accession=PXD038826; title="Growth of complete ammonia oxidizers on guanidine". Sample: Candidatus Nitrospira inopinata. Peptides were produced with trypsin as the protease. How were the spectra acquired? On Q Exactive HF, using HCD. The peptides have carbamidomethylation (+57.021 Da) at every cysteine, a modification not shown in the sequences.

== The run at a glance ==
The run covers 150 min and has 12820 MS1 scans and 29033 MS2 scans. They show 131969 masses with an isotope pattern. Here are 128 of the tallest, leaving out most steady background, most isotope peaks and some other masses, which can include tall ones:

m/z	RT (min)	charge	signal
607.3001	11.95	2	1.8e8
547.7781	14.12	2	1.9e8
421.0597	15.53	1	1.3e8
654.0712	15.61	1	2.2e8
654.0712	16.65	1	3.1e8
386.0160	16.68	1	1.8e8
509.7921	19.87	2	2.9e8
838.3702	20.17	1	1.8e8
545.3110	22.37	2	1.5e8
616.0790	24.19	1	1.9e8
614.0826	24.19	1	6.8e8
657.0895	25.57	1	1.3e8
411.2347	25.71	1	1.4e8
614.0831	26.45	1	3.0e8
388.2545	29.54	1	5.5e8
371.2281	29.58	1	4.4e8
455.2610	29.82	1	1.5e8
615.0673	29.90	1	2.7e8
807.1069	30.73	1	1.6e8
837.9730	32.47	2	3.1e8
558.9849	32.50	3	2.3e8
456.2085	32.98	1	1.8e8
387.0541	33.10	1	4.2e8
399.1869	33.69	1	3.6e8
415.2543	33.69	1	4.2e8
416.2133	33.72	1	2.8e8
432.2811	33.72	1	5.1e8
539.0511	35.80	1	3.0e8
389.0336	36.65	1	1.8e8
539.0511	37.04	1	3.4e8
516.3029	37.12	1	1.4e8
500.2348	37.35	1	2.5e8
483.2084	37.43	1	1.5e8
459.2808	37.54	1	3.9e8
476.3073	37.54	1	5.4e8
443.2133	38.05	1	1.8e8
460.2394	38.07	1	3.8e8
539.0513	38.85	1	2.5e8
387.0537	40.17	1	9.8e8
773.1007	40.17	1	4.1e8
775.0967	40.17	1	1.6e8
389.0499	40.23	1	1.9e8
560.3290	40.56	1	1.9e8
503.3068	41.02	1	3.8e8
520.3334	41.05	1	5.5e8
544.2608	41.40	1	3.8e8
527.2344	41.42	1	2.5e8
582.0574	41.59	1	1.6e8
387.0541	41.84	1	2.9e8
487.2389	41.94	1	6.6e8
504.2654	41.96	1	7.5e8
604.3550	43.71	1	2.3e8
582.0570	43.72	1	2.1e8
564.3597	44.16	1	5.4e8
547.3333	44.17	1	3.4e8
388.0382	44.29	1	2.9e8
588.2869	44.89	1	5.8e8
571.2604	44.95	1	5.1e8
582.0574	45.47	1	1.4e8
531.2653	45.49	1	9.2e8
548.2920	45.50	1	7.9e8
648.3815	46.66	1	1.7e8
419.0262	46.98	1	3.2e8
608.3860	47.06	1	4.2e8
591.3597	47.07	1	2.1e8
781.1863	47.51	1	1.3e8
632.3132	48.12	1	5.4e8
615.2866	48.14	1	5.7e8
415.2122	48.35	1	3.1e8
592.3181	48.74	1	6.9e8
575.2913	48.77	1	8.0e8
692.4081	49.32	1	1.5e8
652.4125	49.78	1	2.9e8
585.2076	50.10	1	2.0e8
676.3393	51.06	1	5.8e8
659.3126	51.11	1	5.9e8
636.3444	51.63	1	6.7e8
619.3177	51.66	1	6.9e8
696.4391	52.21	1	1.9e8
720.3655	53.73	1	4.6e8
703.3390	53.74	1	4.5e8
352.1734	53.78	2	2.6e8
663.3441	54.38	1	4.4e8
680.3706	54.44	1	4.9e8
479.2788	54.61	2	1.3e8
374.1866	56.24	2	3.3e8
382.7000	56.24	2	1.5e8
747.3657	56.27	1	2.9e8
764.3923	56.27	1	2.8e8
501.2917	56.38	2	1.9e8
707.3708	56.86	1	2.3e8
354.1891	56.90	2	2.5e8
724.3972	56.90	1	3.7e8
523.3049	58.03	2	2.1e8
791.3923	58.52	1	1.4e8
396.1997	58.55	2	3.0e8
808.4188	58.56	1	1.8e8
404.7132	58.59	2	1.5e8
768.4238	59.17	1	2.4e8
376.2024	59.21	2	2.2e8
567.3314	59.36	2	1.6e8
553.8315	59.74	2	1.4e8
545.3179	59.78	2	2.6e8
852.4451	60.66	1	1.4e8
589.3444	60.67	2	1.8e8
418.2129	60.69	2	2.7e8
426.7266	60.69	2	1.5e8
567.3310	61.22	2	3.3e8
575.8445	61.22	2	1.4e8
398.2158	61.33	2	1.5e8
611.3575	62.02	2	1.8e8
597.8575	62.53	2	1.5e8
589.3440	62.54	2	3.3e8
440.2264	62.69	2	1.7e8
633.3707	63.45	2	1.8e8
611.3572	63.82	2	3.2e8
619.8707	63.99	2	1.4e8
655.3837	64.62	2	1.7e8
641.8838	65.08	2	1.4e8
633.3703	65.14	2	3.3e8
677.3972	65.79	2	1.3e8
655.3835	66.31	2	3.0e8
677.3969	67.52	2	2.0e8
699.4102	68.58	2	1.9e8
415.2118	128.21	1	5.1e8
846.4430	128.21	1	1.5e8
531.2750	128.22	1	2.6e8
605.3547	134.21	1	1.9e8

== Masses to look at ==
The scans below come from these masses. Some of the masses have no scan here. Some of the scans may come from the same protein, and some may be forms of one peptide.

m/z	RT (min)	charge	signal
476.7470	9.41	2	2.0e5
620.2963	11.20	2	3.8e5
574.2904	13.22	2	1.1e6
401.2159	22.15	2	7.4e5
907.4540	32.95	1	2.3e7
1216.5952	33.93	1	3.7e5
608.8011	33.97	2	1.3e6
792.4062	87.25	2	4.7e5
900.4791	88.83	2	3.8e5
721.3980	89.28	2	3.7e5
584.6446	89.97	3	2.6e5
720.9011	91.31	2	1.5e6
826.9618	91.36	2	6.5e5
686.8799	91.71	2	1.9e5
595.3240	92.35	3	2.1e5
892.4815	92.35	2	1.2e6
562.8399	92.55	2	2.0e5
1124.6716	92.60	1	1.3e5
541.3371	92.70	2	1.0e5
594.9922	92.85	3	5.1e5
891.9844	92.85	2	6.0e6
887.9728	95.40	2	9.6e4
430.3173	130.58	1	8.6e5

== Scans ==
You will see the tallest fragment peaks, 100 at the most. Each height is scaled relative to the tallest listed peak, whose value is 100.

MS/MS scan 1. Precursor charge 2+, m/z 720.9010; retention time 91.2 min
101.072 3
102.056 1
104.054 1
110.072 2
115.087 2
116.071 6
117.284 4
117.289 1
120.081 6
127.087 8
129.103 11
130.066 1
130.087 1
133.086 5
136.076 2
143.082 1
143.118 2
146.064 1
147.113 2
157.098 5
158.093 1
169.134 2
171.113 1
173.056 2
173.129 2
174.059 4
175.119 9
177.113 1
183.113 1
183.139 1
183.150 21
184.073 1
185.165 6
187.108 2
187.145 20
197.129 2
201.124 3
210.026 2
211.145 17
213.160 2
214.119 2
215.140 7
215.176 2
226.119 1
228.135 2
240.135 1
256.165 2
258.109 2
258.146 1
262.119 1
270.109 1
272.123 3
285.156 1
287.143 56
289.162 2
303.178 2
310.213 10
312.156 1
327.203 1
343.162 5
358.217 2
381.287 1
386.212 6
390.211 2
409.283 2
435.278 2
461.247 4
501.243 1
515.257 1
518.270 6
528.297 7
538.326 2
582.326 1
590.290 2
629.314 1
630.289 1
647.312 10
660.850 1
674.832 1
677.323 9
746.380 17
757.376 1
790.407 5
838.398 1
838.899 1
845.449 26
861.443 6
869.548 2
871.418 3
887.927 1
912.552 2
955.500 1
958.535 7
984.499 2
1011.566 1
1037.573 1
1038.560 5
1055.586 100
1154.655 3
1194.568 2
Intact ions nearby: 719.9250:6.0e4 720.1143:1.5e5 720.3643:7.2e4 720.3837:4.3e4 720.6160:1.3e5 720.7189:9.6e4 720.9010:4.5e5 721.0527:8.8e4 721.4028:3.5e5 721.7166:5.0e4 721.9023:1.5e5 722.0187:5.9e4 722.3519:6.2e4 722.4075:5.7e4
Fragment annotation: 1055.59 = y9, 287.14 = b2, 845.45 = y7, 183.15 = int(PI-CO), 211.15 = int(PI), 746.38 = y6, 310.21 = int(LVP), 647.31 = y5, 175.12 = y1, 528.30 = y9 2+, 958.54 = y8, 518.27 = y4, 185.17 = int(LV-CO), 386.21 = b3, 1038.56 = y9-NH3, 174.06 = b1, 101.07 = imm. Q, 1154.66 = y10, 358.22 = a3, 390.21 = y3, 409.28 = int(VPIV), 213.16 = int(LV), 289.16 = y2, 169.13 = int(VP-CO), 197.13 = int(VP), 538.33 = int(PIVVE), 258.11 = int(EQ), 158.09 = y1-NH3, 102.06 = imm. E, 1037.57 = y9-H2O, 501.24 = y4-NH3, 104.05 = imm. M, 146.06 = a1, 630.29 = y5-NH3
What it could be:
* (ac)-MLVPIVVEQTNR - 0.99
From: ATP-dependent Clp protease proteolytic subunit (clpP, A0A0S4KRV9, Candidatus Nitrospira)

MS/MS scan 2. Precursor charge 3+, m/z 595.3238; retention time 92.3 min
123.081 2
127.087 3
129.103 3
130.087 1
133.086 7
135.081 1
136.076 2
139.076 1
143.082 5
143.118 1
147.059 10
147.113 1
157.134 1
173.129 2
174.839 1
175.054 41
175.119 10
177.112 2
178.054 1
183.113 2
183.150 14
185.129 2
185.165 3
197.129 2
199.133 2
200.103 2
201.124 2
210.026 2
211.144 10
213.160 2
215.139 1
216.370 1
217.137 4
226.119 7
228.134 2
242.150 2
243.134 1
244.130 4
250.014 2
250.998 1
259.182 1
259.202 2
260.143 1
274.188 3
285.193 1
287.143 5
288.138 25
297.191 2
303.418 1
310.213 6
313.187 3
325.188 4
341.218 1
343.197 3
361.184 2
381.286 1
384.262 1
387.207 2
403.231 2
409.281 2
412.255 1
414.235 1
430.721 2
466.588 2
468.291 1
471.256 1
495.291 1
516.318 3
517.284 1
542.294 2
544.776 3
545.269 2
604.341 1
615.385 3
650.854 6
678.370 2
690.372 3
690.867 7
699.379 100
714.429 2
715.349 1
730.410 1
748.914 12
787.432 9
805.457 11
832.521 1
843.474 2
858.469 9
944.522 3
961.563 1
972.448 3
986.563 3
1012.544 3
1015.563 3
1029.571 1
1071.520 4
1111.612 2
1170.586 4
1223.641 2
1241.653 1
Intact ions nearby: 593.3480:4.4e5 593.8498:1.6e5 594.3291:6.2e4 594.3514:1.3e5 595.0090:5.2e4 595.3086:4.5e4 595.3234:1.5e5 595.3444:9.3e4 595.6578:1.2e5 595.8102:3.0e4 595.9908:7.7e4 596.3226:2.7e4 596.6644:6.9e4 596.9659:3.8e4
Fragment annotation: 699.38 = y12 2+, 175.05 = b1, 288.14 = b2, 183.15 = int(PI-CO), 748.91 = y13 2+, 805.46 = y14 2+, 147.06 = a1, 211.14 = int(PI), 175.12 = y1, 690.87 = y12-NH3 2+, 650.85 = y11 2+, 310.21 = int(LVP), 1170.59 = y10-NH3, 1071.52 = y9-NH3, 544.78 = y9 2+, 972.45 = y8-NH3, 690.37 = y12-H2O 2+, 185.17 = int(LV-CO), 466.59 = y12 3+, 361.18 = y3, 409.28 = int(VPIV), 197.13 = int(VP), 387.21 = b3, 430.72 = y7 2+, 213.16 = int(LV), 260.14 = a2, 517.28 = y4, 715.35 = y6-NH3
What it could be:
* (carb)-MLVPIVVEQTNRGER - 0.90
From: ATP-dependent Clp protease proteolytic subunit (clpP, A0A0S4KRV9, Candidatus Nitrospira)

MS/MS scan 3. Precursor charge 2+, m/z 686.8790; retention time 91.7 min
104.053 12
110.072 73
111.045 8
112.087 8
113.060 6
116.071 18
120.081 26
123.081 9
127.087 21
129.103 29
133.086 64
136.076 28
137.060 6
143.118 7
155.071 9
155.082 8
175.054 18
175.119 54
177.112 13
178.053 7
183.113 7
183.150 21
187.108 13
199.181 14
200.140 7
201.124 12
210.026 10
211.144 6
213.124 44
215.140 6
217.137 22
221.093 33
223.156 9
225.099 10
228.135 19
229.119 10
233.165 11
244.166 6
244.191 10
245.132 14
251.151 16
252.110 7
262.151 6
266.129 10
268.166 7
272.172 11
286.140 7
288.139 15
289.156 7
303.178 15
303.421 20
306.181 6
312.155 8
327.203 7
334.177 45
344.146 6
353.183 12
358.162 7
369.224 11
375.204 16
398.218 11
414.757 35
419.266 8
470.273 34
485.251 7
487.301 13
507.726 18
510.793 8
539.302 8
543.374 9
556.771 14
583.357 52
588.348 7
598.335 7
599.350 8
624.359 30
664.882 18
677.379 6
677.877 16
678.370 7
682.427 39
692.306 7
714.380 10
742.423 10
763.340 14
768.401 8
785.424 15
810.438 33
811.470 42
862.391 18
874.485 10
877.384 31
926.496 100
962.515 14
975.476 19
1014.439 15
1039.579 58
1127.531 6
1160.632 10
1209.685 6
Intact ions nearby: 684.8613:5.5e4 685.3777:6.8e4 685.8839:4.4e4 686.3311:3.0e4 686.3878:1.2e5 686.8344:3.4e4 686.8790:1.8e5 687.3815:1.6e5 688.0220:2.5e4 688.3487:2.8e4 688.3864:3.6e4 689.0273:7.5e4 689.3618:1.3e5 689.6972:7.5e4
Fragment annotation: 926.50 = y8, 1039.58 = y9, 583.36 = y5, 334.18 = b3, 213.12 = y2, 811.47 = y7, 682.43 = y6, 470.27 = y4, 221.09 = b2, 136.08 = imm. Y, 116.07 = y1, 677.88 = p-H2O 2+, 369.22 = y3, 1160.63 = b10, 112.09 = imm. R-NH3, 358.16 = int(IDE), 678.37 = p-NH3 2+, 1209.69 = y11, 344.15 = int(DEV), 306.18 = a3
What it could be:
* YGIIDEVITRPP - 0.99
From: ATP-dependent Clp protease proteolytic subunit (clpP, A0A0S4KRV9, Candidatus Nitrospira)

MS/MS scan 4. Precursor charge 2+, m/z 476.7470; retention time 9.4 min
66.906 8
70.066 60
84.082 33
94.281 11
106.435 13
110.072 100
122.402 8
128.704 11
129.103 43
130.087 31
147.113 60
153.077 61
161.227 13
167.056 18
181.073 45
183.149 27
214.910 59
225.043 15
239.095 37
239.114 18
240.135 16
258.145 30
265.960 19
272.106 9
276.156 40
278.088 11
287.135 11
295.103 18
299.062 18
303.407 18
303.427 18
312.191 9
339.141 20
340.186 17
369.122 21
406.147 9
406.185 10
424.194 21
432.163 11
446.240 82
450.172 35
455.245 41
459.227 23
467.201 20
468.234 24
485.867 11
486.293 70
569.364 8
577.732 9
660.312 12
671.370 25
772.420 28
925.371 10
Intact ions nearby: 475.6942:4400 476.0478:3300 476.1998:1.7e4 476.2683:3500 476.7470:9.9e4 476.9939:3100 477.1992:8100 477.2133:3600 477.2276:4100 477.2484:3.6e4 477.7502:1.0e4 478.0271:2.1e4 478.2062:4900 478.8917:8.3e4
Fragment annotation: 110.07 = imm. H, 486.29 = y4, 153.08 = a1, 147.11 = y1, 70.07 = imm. P, 181.07 = b1, 129.10 = y1-H2O, 276.16 = y2, 450.17 = b4-NH3, 84.08 = imm. K-NH3, 130.09 = y1-NH3, 258.15 = y2-H2O, 772.42 = y7, 671.37 = y6, 468.23 = p-NH3 2+, 467.20 = b4, 339.14 = b3, 340.19 = int(PIE), 660.31 = b6-NH3, 287.14 = int(TGQ)
What it could be:
* (carb)-HTGQPIEK - 0.90
From: ATP-dependent Clp protease proteolytic subunit (clpP, A0A0S4KRV9, Candidatus Nitrospira)

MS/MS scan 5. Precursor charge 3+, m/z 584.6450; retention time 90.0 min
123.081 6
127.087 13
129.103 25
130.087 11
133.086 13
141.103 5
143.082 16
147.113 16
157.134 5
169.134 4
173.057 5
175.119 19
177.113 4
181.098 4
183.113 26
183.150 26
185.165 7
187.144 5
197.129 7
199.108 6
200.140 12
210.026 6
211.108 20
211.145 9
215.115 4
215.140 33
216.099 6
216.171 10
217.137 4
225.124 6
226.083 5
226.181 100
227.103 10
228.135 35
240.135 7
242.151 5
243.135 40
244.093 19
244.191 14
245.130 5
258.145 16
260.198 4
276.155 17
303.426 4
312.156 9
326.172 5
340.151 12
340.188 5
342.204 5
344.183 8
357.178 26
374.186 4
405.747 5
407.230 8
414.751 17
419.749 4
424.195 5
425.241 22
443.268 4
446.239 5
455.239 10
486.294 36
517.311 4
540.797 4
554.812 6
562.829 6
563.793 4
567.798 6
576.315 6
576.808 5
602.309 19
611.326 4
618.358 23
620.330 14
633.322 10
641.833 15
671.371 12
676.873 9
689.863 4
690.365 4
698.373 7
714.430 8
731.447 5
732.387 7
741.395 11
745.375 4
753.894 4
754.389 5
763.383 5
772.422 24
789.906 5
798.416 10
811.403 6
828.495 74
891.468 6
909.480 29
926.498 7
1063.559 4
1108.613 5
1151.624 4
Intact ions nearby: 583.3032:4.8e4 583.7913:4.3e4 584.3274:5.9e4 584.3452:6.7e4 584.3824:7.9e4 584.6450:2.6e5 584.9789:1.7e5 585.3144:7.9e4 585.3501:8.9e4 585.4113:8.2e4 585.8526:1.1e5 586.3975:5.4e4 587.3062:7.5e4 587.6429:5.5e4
Against scan 4, this peptide measures about 799.43 Da heavier. The peaks in common include that scan's y1, y2, y4, y6 and y7.
Fragment annotation: 486.29 = y4, 228.14 = b2, 909.48 = y8, 357.18 = b3, 129.10 = y1-H2O, 772.42 = y7, 211.11 = b2-NH3, 276.16 = y2, 258.15 = y2-H2O, 147.11 = y1, 641.83 = y11 2+, 671.37 = y6, 200.14 = a2, 340.15 = b3-NH3, 130.09 = y1-NH3, 455.24 = y8 2+, 633.32 = y11-NH3 2+, 698.37 = y12 2+, 567.80 = y10-NH3 2+, 576.32 = y10 2+, 891.47 = y8-H2O, 811.40 = y14-NH3 2+, 340.19 = int(PIE), 754.39 = y13-NH3 2+, 424.20 = int(HTGQ), 446.24 = y8-H2O 2+, 690.37 = y12-NH3 2+ isotope, 689.86 = y12-NH3 2+, 540.80 = y9 2+, 1151.62 = y10, 1063.56 = y9-NH3, 374.19 = int(MAK(carb)), 753.89 = y13-H2O 2+
What it could be:
* LNEIMAK(carb)HTGQPIEK - 0.90
From: ATP-dependent Clp protease proteolytic subunit (clpP, A0A0S4KRV9, Candidatus Nitrospira)

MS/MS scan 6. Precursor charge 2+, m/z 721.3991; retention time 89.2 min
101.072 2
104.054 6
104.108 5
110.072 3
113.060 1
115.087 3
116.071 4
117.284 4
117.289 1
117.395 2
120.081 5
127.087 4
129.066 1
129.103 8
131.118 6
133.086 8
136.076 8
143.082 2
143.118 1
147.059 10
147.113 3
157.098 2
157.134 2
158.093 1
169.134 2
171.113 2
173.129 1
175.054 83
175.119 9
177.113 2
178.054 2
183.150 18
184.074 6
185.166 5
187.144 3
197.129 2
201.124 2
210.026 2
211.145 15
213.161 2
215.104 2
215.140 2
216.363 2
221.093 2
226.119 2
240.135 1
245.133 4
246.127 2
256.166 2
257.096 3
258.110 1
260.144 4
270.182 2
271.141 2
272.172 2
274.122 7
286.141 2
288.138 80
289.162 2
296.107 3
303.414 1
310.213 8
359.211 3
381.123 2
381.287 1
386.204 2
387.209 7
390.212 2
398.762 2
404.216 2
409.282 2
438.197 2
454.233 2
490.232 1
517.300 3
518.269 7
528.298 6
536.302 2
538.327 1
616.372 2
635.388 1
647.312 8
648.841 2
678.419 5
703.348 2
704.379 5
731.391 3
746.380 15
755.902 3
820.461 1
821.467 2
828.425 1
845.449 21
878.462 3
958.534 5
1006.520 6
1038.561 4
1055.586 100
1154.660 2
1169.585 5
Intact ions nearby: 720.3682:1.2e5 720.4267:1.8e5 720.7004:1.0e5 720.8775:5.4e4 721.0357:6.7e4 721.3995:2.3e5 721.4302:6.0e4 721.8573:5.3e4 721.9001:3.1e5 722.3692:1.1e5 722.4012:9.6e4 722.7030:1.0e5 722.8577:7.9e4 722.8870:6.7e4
Compared with scan 2, this peptide measures about 342.17 Da lighter. Shared peaks include that scan's b1, b2, b3 and y1. Moved by the same mass, divided by the ion's charge: scan 2's y12 2+ to 528.30 (y9 2+ here).
Fragment annotation: 1055.59 = y9, 175.05 = b1, 288.14 = b2, 845.45 = y7, 183.15 = int(PI-CO), 211.15 = int(PI), 746.38 = y6, 147.06 = a1, 175.12 = y1, 310.21 = int(LVP), 647.31 = y5, 387.21 = b3, 518.27 = y4, 104.05 = imm. M, 528.30 = y9 2+, 958.53 = y8, 185.17 = int(LV-CO), 260.14 = a2, 1038.56 = y9-NH3, 359.21 = a3, 1154.66 = y10, 409.28 = int(VPIV), 213.16 = int(LV), 390.21 = y3, 289.16 = y2, 101.07 = imm. Q, 197.13 = int(VP), 169.13 = int(VP-CO), 538.33 = int(PIVVE), 158.09 = y1-NH3, 258.11 = int(EQ), 828.43 = y7-NH3
What it could be:
* (carb)-MLVPIVVEQTNR - 0.90
From: ATP-dependent Clp protease proteolytic subunit (clpP, A0A0S4KRV9, Candidatus Nitrospira)

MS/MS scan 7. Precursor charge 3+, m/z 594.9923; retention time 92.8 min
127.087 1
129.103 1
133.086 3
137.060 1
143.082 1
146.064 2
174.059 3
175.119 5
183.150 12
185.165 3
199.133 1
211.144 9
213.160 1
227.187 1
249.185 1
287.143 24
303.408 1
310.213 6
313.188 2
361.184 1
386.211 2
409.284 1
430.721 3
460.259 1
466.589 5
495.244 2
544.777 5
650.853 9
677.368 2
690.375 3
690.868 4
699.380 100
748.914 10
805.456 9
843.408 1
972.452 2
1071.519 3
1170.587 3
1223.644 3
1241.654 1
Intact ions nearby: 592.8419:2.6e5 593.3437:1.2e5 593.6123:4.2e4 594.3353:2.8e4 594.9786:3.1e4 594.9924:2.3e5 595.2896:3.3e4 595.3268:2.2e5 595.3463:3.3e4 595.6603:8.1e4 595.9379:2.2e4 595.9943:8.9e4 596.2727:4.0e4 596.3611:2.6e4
Relative to scan 1, the neutral mass is about 342.17 Da heavier. The peaks in common include that scan's b1, b2, b3 and y1. Moved by the same mass, divided by the ion's charge: scan 1's y9 2+ to 699.38 (y12 2+ here).
Fragment annotation: 699.38 = y12 2+, 287.14 = b2, 183.15 = int(PI-CO), 748.91 = y13 2+, 650.85 = y11 2+, 805.46 = y14 2+, 211.14 = int(PI), 310.21 = int(LVP), 175.12 = y1, 544.78 = y9 2+, 466.59 = y12 3+, 690.87 = y12-NH3 2+, 1170.59 = y10-NH3, 430.72 = y7 2+, 1071.52 = y9-NH3, 690.38 = y12-H2O 2+, 185.17 = int(LV-CO), 174.06 = b1, 972.45 = y8-NH3, 146.06 = a1, 386.21 = b3, 495.24 = y8 2+, 409.28 = int(VPIV), 361.18 = y3, 843.41 = y7-NH3, 213.16 = int(LV)
What it could be:
* (ac)-MLVPIVVEQTNRGER - 0.99
From: ATP-dependent Clp protease proteolytic subunit (clpP, A0A0S4KRV9, Candidatus Nitrospira)

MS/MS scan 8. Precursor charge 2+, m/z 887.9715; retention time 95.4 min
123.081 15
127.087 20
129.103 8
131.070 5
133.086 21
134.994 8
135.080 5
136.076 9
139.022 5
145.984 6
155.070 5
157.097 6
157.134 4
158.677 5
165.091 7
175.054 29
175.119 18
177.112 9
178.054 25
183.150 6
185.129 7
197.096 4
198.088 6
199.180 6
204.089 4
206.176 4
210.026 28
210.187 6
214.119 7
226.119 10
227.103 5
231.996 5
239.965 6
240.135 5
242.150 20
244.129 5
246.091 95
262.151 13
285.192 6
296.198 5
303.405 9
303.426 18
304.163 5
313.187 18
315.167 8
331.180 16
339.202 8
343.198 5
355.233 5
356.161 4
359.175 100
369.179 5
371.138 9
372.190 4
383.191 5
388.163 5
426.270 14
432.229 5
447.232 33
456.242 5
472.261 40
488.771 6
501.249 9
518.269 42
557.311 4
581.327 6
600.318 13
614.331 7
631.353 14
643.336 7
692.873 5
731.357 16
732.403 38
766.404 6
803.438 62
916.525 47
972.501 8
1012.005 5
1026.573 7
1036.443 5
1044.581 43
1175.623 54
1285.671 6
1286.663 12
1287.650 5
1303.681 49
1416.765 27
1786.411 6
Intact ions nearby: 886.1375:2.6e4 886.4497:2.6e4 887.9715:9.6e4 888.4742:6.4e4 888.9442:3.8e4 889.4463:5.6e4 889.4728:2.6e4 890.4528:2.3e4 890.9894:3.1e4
Fragment annotation: 359.18 = b3, 246.09 = b2, 803.44 = y8, 1175.62 = y11, 1303.68 = y12, 916.53 = y9, 1044.58 = y10, 518.27 = y5, 472.26 = b4, 732.40 = y7, 447.23 = y4, 175.05 = b1, 1416.77 = y13, 242.15 = int(LQ), 175.12 = y1, 313.19 = int(QIA), 331.18 = a3, 731.36 = b6, 426.27 = int(ALLQ), 631.35 = y6, 600.32 = b5, 262.15 = y2, 1286.66 = y12-NH3, 501.25 = int(LQMQ), 972.50 = b8, 614.33 = y6-NH3, 185.13 = int(AL), 643.34 = y12-H2O 2+, 1026.57 = y10-H2O, 1285.67 = y12-H2O, 343.20 = int(TLAG), 388.16 = int(QMQ), 355.23 = int(LLQ), 157.13 = int(AL-CO)
What it could be:
* (carb)-MALLQMQIATLAGQSR - 0.90
From: Uncharacterized protein (NITINOP_2681, A0A0S4KUA6, Candidatus Nitrospira)

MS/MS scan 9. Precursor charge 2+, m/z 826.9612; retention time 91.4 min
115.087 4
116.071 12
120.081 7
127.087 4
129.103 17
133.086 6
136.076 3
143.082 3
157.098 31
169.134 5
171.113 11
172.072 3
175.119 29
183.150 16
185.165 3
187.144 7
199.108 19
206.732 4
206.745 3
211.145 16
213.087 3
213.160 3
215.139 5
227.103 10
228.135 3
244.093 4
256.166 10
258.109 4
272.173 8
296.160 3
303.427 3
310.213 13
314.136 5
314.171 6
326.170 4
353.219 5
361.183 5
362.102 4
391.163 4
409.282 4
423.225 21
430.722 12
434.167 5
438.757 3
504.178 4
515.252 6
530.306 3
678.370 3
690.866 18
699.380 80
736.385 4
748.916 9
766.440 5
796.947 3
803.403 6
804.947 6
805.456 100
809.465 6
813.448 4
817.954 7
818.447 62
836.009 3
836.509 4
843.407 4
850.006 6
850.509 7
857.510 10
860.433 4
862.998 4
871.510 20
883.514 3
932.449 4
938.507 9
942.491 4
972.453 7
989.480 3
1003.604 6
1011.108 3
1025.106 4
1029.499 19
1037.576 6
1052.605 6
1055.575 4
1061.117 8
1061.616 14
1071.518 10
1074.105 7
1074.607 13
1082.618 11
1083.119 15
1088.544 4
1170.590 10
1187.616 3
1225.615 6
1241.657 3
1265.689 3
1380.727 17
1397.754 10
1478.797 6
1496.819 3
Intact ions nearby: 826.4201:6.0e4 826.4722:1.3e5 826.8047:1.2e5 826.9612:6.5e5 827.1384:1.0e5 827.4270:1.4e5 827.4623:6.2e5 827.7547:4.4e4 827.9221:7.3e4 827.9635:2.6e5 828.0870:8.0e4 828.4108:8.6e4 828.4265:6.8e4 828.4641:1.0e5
Against scan 2, this peptide measures about 131.04 Da lighter. Recurring here: that scan's y1, y3, y7 2+, y12 2+ and y13 2+. Shifted by that mass: scan 2's b2 to 157.10 (b1 here), b3 to 256.17 (b2 here).
Fragment annotation: 699.38 = y12 2+, 818.45 = p-NH3 2+, 157.10 = b1, 175.12 = y1, 690.87 = y12-NH3 2+, 129.10 = a1, 1380.73 = y12-NH3, 310.21 = int(VPI), 430.72 = y7 2+, 1170.59 = y10-NH3, 1397.75 = y12, 256.17 = b2, 1071.52 = y9-NH3, 748.92 = y13 2+, 972.45 = y8-NH3, 817.95 = p-H2O 2+, 1478.80 = b13, 353.22 = b3, 361.18 = y3, 409.28 = int(VPIV), 843.41 = y7-NH3, 860.43 = y7, 1088.54 = y9, 989.48 = y8, 1187.62 = y10, 1496.82 = y13
What it could be:
* (carb)-LVPIVVEQTNRGER - 0.90
From: ATP-dependent Clp protease proteolytic subunit (clpP, A0A0S4KRV9, Candidatus Nitrospira)

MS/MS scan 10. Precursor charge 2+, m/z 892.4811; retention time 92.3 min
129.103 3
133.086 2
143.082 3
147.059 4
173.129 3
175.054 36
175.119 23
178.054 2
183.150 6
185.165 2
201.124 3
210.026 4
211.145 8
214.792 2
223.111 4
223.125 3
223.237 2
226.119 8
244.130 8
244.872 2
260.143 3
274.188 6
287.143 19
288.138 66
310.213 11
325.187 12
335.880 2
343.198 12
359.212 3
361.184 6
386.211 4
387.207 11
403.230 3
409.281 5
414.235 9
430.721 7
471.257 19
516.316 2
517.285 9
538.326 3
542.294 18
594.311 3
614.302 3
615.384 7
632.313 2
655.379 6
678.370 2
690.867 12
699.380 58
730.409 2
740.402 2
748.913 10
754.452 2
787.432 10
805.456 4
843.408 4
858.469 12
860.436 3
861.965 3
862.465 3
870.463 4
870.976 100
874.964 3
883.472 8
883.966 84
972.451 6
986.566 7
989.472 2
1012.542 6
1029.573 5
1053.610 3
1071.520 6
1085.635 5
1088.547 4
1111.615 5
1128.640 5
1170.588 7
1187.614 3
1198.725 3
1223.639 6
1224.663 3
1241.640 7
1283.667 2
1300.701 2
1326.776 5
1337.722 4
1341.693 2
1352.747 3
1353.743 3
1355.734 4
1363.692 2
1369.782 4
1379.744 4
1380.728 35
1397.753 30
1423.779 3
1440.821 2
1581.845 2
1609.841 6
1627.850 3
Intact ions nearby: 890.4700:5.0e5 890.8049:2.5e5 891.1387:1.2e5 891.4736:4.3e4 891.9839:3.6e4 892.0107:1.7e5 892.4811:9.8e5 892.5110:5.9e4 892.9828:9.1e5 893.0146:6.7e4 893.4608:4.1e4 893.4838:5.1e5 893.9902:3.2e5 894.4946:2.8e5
The same neutral mass as scan 2, in a different charge state and at about the same time. The peaks in common include scan 2's b3, y1, y3, y4, y7 2+, y12 2+, y13 2+ and y14 2+.
Fragment annotation: 883.97 = p-NH3 2+, 288.14 = b2, 699.38 = y12 2+, 175.05 = b1, 1380.73 = y12-NH3, 1397.75 = y12, 175.12 = y1, 690.87 = y12-NH3 2+, 387.21 = b3, 310.21 = int(LVP), 748.91 = y13 2+, 517.29 = y4, 883.47 = p-H2O 2+, 211.15 = int(PI), 430.72 = y7 2+, 1170.59 = y10-NH3, 1609.84 = b14, 1071.52 = y9-NH3, 361.18 = y3, 972.45 = y8-NH3, 183.15 = int(PI-CO), 409.28 = int(VPIV), 805.46 = y14 2+, 147.06 = a1, 843.41 = y7-NH3, 1088.55 = y9, 1379.74 = y12-H2O, 538.33 = int(PIVVE), 1423.78 = b12, 860.44 = y7, 614.30 = y5-NH3, 1187.61 = y10, 594.31 = y10 2+, 260.14 = a2, 359.21 = a3, 740.40 = y13-NH3 2+, 1283.67 = y11-NH3, 989.47 = y8, 1581.85 = a14, 1300.70 = y11
What it could be:
* (carb)-MLVPIVVEQTNRGER - 0.90
From: ATP-dependent Clp protease proteolytic subunit (clpP, A0A0S4KRV9, Candidatus Nitrospira)

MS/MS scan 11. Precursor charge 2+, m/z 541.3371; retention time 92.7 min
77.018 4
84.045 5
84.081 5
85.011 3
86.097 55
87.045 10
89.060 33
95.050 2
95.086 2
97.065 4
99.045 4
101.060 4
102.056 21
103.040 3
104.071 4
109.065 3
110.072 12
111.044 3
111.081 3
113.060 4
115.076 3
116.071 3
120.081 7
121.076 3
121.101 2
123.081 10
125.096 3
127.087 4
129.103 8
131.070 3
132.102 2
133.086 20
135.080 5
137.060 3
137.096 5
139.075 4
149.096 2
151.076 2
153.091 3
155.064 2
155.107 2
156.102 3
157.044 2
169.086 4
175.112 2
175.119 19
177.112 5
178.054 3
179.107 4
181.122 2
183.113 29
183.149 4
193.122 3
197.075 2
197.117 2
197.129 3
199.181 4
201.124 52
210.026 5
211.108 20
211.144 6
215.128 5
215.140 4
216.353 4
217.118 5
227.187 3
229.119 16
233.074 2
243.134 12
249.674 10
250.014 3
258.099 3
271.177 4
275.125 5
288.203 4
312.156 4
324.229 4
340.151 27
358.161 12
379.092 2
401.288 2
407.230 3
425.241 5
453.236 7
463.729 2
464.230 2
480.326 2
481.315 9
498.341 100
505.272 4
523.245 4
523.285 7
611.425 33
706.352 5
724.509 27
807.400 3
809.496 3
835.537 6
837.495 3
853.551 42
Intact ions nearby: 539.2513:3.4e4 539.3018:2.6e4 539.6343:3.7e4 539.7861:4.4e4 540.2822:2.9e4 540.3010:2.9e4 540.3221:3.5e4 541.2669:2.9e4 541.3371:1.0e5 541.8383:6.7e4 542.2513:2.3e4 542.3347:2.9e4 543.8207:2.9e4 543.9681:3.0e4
Fragment annotation: 498.34 = y4, 86.10 = imm. L/I, 201.12 = a2, 853.55 = y7, 611.43 = y5, 724.51 = y6, 340.15 = b3-H2O, 102.06 = a1, 211.11 = b2-H2O, 175.12 = y1, 229.12 = b2, 358.16 = b3, 243.13 = int(EL), 249.67 = y4 2+, 481.32 = y4-NH3, 453.24 = b4-H2O, 211.14 = int(LP), 835.54 = y7-H2O, 84.05 = imm. E-H2O, 288.20 = y2, 183.15 = int(LP-CO), 215.14 = int(EL-CO), 271.18 = y2-NH3, 324.23 = int(LLP), 401.29 = y3
What it could be:
* EVELLPILR - 0.99
From: Uncharacterized protein (NITINOP_2681, A0A0S4KUA6, Candidatus Nitrospira)

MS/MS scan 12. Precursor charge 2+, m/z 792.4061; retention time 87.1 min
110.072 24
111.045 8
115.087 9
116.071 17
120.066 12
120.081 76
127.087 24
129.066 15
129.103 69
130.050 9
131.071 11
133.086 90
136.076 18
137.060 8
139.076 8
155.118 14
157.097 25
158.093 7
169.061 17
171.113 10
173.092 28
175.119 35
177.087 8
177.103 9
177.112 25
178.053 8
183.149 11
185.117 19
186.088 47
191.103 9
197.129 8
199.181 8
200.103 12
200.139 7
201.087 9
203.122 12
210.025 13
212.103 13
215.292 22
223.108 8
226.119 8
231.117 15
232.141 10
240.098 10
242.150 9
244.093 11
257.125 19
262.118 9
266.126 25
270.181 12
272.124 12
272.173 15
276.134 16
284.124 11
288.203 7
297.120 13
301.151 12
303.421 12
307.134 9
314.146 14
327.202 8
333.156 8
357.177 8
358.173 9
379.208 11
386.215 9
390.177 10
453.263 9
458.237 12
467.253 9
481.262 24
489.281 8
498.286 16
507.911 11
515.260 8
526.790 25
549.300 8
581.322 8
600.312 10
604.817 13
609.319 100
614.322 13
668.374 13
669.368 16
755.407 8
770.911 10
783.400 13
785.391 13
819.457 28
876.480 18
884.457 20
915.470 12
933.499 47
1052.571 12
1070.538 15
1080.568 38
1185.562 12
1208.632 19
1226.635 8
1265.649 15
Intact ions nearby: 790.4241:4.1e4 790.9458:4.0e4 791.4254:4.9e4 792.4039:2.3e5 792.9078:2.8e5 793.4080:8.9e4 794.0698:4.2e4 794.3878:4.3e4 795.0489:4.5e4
Fragment annotation: 609.32 = b5, 120.08 = imm. F, 933.50 = b9, 1080.57 = b10, 819.46 = b7, 173.09 = y2-H2O, 110.07 = imm. H, 481.26 = b4, 1208.63 = b11, 257.13 = int(GQA), 876.48 = b8, 1265.65 = b12, 231.12 = b2, 314.15 = int(QGQ), 783.40 = p-H2O 2+, 604.82 = b11 2+, 1052.57 = a10, 203.12 = a2, 301.15 = y3-H2O, 120.07 = y1, 379.21 = int(IHQ), 600.31 = int(PLGGFQ), 390.18 = int(GGFQ), 453.26 = a4, 191.10 = y2, 262.12 = int(GGF), 358.17 = y4-H2O, 467.25 = b9 2+, 333.16 = int(GFQ), 581.32 = a5
What it could be:
* VMIHQPLGGFQGQAT - 0.99
From: ATP-dependent Clp protease proteolytic subunit (clpP, A0A0S4KRV9, Candidatus Nitrospira)

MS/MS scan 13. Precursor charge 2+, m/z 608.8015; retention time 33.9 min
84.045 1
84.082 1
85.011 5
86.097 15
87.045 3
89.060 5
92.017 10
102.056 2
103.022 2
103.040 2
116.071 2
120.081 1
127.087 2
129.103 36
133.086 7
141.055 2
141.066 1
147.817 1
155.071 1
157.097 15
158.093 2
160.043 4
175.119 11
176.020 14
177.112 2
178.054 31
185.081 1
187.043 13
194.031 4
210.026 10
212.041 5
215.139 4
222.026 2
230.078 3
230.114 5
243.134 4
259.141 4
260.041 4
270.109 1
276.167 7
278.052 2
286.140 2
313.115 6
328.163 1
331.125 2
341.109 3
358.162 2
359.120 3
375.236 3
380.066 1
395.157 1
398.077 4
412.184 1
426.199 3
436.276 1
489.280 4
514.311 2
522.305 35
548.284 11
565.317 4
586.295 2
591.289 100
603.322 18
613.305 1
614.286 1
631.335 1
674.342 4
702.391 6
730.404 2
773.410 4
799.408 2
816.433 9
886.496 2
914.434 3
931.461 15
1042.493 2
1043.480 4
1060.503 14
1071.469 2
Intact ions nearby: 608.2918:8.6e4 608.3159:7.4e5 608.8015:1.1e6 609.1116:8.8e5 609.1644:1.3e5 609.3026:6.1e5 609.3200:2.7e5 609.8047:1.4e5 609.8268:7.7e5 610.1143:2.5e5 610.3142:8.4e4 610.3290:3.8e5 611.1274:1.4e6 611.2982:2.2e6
Fragment annotation: 129.10 = a1, 603.32 = y5, 86.10 = imm. L/I, 157.10 = b1, 931.46 = y8, 1060.50 = y9, 175.12 = y1, 816.43 = y7, 276.17 = y2, 702.39 = y6, 1043.48 = y9-NH3, 259.14 = y2-NH3, 489.28 = y4, 359.12 = int(EDN), 914.43 = y8-NH3, 341.11 = int(EDN-H2O), 375.24 = y3, 286.14 = b2, 158.09 = y1-NH3, 586.30 = y5-NH3, 102.06 = imm. E, 799.41 = y7-NH3, 328.16 = int(NVN), 84.05 = imm. E-H2O, 614.29 = b5
What it could be:
* (carb)-IEDNVNNVTR - 0.90
From: Bifunctional chorismate mutase/prephenate dehydratase (pheA, A0A0S4KV36, Candidatus Nitrospira)

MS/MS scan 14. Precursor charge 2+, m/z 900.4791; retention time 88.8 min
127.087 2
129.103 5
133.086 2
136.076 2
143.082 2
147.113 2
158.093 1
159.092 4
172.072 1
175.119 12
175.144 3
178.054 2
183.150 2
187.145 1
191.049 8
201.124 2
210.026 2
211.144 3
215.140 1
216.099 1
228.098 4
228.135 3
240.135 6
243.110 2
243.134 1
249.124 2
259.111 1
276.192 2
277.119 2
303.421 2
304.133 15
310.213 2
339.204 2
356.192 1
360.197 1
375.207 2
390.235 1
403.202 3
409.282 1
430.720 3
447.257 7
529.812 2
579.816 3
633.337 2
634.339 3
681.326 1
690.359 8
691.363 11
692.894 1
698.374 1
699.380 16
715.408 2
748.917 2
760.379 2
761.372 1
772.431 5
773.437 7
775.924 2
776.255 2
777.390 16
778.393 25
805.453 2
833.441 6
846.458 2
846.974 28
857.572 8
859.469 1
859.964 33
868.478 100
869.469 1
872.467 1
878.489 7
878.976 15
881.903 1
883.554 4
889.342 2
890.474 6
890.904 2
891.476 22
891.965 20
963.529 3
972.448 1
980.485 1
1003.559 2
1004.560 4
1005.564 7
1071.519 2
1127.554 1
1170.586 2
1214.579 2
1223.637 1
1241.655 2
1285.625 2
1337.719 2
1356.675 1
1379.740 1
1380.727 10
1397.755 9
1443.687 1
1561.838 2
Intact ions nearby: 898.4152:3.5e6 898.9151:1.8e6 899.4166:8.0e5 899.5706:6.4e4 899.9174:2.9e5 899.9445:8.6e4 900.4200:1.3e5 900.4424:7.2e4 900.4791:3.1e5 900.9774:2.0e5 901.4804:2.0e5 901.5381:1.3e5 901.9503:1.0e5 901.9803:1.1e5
Fragment annotation: 868.48 = p-CH4SO 2+, 891.48 = p-H2O 2+, 891.97 = p-NH3 2+, 699.38 = y12 2+, 304.13 = b2, 175.12 = y1, 1380.73 = y12-NH3, 1397.76 = y12, 191.05 = b1, 240.14 = b2-CH4SO, 403.20 = b3, 430.72 = y7 2+, 310.21 = int(LVP), 748.92 = y13 2+, 1071.52 = y9-NH3, 375.21 = a3, 339.20 = b3-CH4SO, 1170.59 = y10-NH3, 805.45 = y14 2+, 1561.84 = b14-CH4SO, 1379.74 = y12-H2O, 972.45 = y8-NH3, 158.09 = y1-NH3, 409.28 = int(VPIV)
What it could be:
* (carb)-M(ox)LVPIVVEQTNRGER - 0.40
* other - 0.60
From: ATP-dependent Clp protease proteolytic subunit (clpP, A0A0S4KRV9, Candidatus Nitrospira), if the peptide is right

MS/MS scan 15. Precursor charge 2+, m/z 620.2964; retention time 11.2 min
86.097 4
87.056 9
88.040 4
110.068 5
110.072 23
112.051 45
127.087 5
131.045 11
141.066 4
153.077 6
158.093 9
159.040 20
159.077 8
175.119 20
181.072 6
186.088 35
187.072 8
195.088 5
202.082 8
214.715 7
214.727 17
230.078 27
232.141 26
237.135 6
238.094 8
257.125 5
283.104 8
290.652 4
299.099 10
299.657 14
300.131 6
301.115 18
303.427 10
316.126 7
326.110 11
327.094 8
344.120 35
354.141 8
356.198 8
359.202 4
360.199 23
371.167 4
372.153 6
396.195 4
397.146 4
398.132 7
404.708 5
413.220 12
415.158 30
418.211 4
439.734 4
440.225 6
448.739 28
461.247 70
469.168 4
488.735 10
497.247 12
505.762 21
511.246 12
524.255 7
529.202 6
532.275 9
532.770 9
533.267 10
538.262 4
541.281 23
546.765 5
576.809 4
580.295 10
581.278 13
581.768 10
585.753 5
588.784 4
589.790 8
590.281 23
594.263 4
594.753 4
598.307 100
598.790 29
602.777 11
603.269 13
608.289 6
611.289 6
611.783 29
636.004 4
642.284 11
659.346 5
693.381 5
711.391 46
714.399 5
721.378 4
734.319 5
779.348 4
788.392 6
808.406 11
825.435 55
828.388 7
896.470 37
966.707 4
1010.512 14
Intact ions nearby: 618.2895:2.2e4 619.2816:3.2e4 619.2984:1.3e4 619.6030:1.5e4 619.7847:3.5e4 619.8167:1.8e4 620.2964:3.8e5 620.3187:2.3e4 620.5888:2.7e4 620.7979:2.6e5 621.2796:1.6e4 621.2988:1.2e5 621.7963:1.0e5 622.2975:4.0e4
Fragment annotation: 598.31 = y5, 461.25 = y4, 825.44 = y7, 711.39 = y6, 896.47 = y8, 344.12 = b3, 186.09 = int(AN), 415.16 = b4, 611.78 = p-NH3 2+, 448.74 = y8 2+, 230.08 = b2, 232.14 = y2, 110.07 = imm. H, 541.28 = y10 2+, 360.20 = y3, 505.76 = y9 2+, 175.12 = y1, 159.04 = b1, 299.66 = y5 2+, 1010.51 = y9, 581.28 = y5-NH3, 497.25 = y9-NH3 2+, 413.22 = y7 2+, 326.11 = b3-H2O, 642.28 = b6, 131.05 = a1, 808.41 = y7-NH3, 580.30 = y5-H2O, 533.27 = y10-NH3 2+ isotope, 87.06 = imm. N, 532.77 = y10-NH3 2+, 158.09 = y1-NH3, 532.28 = y10-H2O 2+, 202.08 = a2, 327.09 = b3-NH3, 356.20 = y6 2+, 316.13 = a3, 398.13 = b4-NH3, 529.20 = b5, 611.29 = p-H2O 2+, 440.23 = y8-NH3 2+, 300.13 = int(NAN), 404.71 = y7-NH3 2+, 257.13 = int(ANA), 693.38 = y6-H2O, 371.17 = int(ANAN), 290.65 = y5-H2O 2+, 779.35 = b7, 88.04 = imm. D, 397.15 = b4-H2O, 86.10 = imm. L/I, 439.73 = y8-H2O 2+
What it could be:
* (carb)-DANANLHTQGR - 0.90
From: Bifunctional chorismate mutase/prephenate dehydratase (pheA, A0A0S4KV36, Candidatus Nitrospira)

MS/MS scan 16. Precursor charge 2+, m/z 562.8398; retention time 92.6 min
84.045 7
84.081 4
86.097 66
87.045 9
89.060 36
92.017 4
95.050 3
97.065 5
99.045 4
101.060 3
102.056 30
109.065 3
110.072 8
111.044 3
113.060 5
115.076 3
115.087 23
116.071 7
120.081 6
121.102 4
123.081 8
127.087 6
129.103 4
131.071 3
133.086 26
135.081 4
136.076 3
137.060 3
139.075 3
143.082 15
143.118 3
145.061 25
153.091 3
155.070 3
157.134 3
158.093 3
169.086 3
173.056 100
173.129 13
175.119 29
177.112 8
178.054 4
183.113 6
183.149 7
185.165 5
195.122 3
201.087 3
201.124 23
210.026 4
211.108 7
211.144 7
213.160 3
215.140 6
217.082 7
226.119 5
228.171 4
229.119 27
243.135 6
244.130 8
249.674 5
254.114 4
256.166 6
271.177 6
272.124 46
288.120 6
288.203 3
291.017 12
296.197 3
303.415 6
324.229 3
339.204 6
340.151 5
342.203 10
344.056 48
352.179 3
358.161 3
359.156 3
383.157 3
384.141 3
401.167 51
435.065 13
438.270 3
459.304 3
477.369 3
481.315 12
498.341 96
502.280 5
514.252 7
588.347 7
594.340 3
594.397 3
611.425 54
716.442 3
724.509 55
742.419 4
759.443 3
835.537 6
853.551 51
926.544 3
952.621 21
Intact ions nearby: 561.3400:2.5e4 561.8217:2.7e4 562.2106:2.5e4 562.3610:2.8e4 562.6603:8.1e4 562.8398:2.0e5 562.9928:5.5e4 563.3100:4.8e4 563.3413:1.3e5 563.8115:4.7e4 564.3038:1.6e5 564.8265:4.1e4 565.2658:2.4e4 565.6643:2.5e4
Compared with scan 11, this peptide measures about 43.01 Da heavier. Recurring here: that scan's y1, y2, y4, y4 2+, y5, y6 and y7. Moved by the same mass: scan 11's b2 to 272.12, b3 to 401.17.
Fragment annotation: 173.06 = b1, 498.34 = y4, 86.10 = imm. L/I, 724.51 = y6, 611.43 = y5, 401.17 = b3, 853.55 = y7, 272.12 = b2, 102.06 = imm. E, 175.12 = y1, 229.12 = int(VE), 145.06 = a1, 201.12 = int(VE-CO), 952.62 = y8, 481.32 = y4-NH3, 342.20 = int(VEL), 244.13 = a2, 514.25 = b4, 84.05 = imm. E-H2O, 211.14 = int(LP), 211.11 = int(VE-H2O), 183.15 = int(LP-CO), 835.54 = y7-H2O, 243.14 = int(EL), 271.18 = y2-NH3, 215.14 = int(EL-CO), 249.67 = y4 2+, 254.11 = b2-H2O, 324.23 = int(LLP), 288.20 = y2, 383.16 = b3-H2O, 158.09 = y1-NH3, 594.40 = y5-NH3
What it could be:
* (carb)-EVELLPILR - 0.90
From: Uncharacterized protein (NITINOP_2681, A0A0S4KUA6, Candidatus Nitrospira)

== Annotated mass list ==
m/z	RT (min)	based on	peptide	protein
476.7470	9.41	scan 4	(carb)-HTGQPIEK	clpP
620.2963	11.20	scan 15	(carb)-DANANLHTQGR	pheA
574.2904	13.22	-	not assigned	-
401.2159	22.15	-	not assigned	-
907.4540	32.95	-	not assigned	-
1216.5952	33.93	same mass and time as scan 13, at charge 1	(carb)-IEDNVNNVTR	pheA
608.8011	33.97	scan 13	(carb)-IEDNVNNVTR	pheA
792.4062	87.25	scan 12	VMIHQPLGGFQGQAT	clpP
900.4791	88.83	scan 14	(carb)-M(ox)LVPIVVEQTNRGER (only a guess)	clpP, if the peptide is right
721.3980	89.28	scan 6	(carb)-MLVPIVVEQTNR	clpP
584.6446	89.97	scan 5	LNEIMAK(carb)HTGQPIEK	clpP
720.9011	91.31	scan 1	(ac)-MLVPIVVEQTNR	clpP
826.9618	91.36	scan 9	(carb)-LVPIVVEQTNRGER	clpP
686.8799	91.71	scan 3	YGIIDEVITRPP	clpP
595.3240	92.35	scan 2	(carb)-MLVPIVVEQTNRGER	clpP
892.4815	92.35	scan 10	(carb)-MLVPIVVEQTNRGER	clpP
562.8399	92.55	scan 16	(carb)-EVELLPILR	Uncharacterized protein (A0A0S4KUA6)
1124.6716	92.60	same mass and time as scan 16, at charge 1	(carb)-EVELLPILR	Uncharacterized protein (A0A0S4KUA6)
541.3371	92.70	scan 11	EVELLPILR	Uncharacterized protein (A0A0S4KUA6)
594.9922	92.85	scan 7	(ac)-MLVPIVVEQTNRGER	clpP
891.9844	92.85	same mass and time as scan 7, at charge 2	(ac)-MLVPIVVEQTNRGER	clpP
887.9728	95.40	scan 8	(carb)-MALLQMQIATLAGQSR	Uncharacterized protein (A0A0S4KUA6)
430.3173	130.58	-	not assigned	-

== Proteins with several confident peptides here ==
- Scans 1, 2, 3, 4, 5, 6, 7, 9, 10 and 12: 7 peptides of ATP-dependent Clp protease proteolytic subunit (clpP, A0A0S4KRV9, Candidatus Nitrospira). These scans cover residues 1-15, 119-133, 149-163 and 182-193 of its 210 residues. Scan 14 may belong here too.
- Scans 8, 11 and 16: 2 peptides of Uncharacterized protein (NITINOP_2681, A0A0S4KUA6, Candidatus Nitrospira). These scans cover residues 87-95 and 102-117 of its 238 residues.
- Scans 13 and 15: 2 peptides of Bifunctional chorismate mutase/prephenate dehydratase (pheA, A0A0S4KV36, Candidatus Nitrospira). These scans cover residues 76-86 and 286-295 of its 393 residues.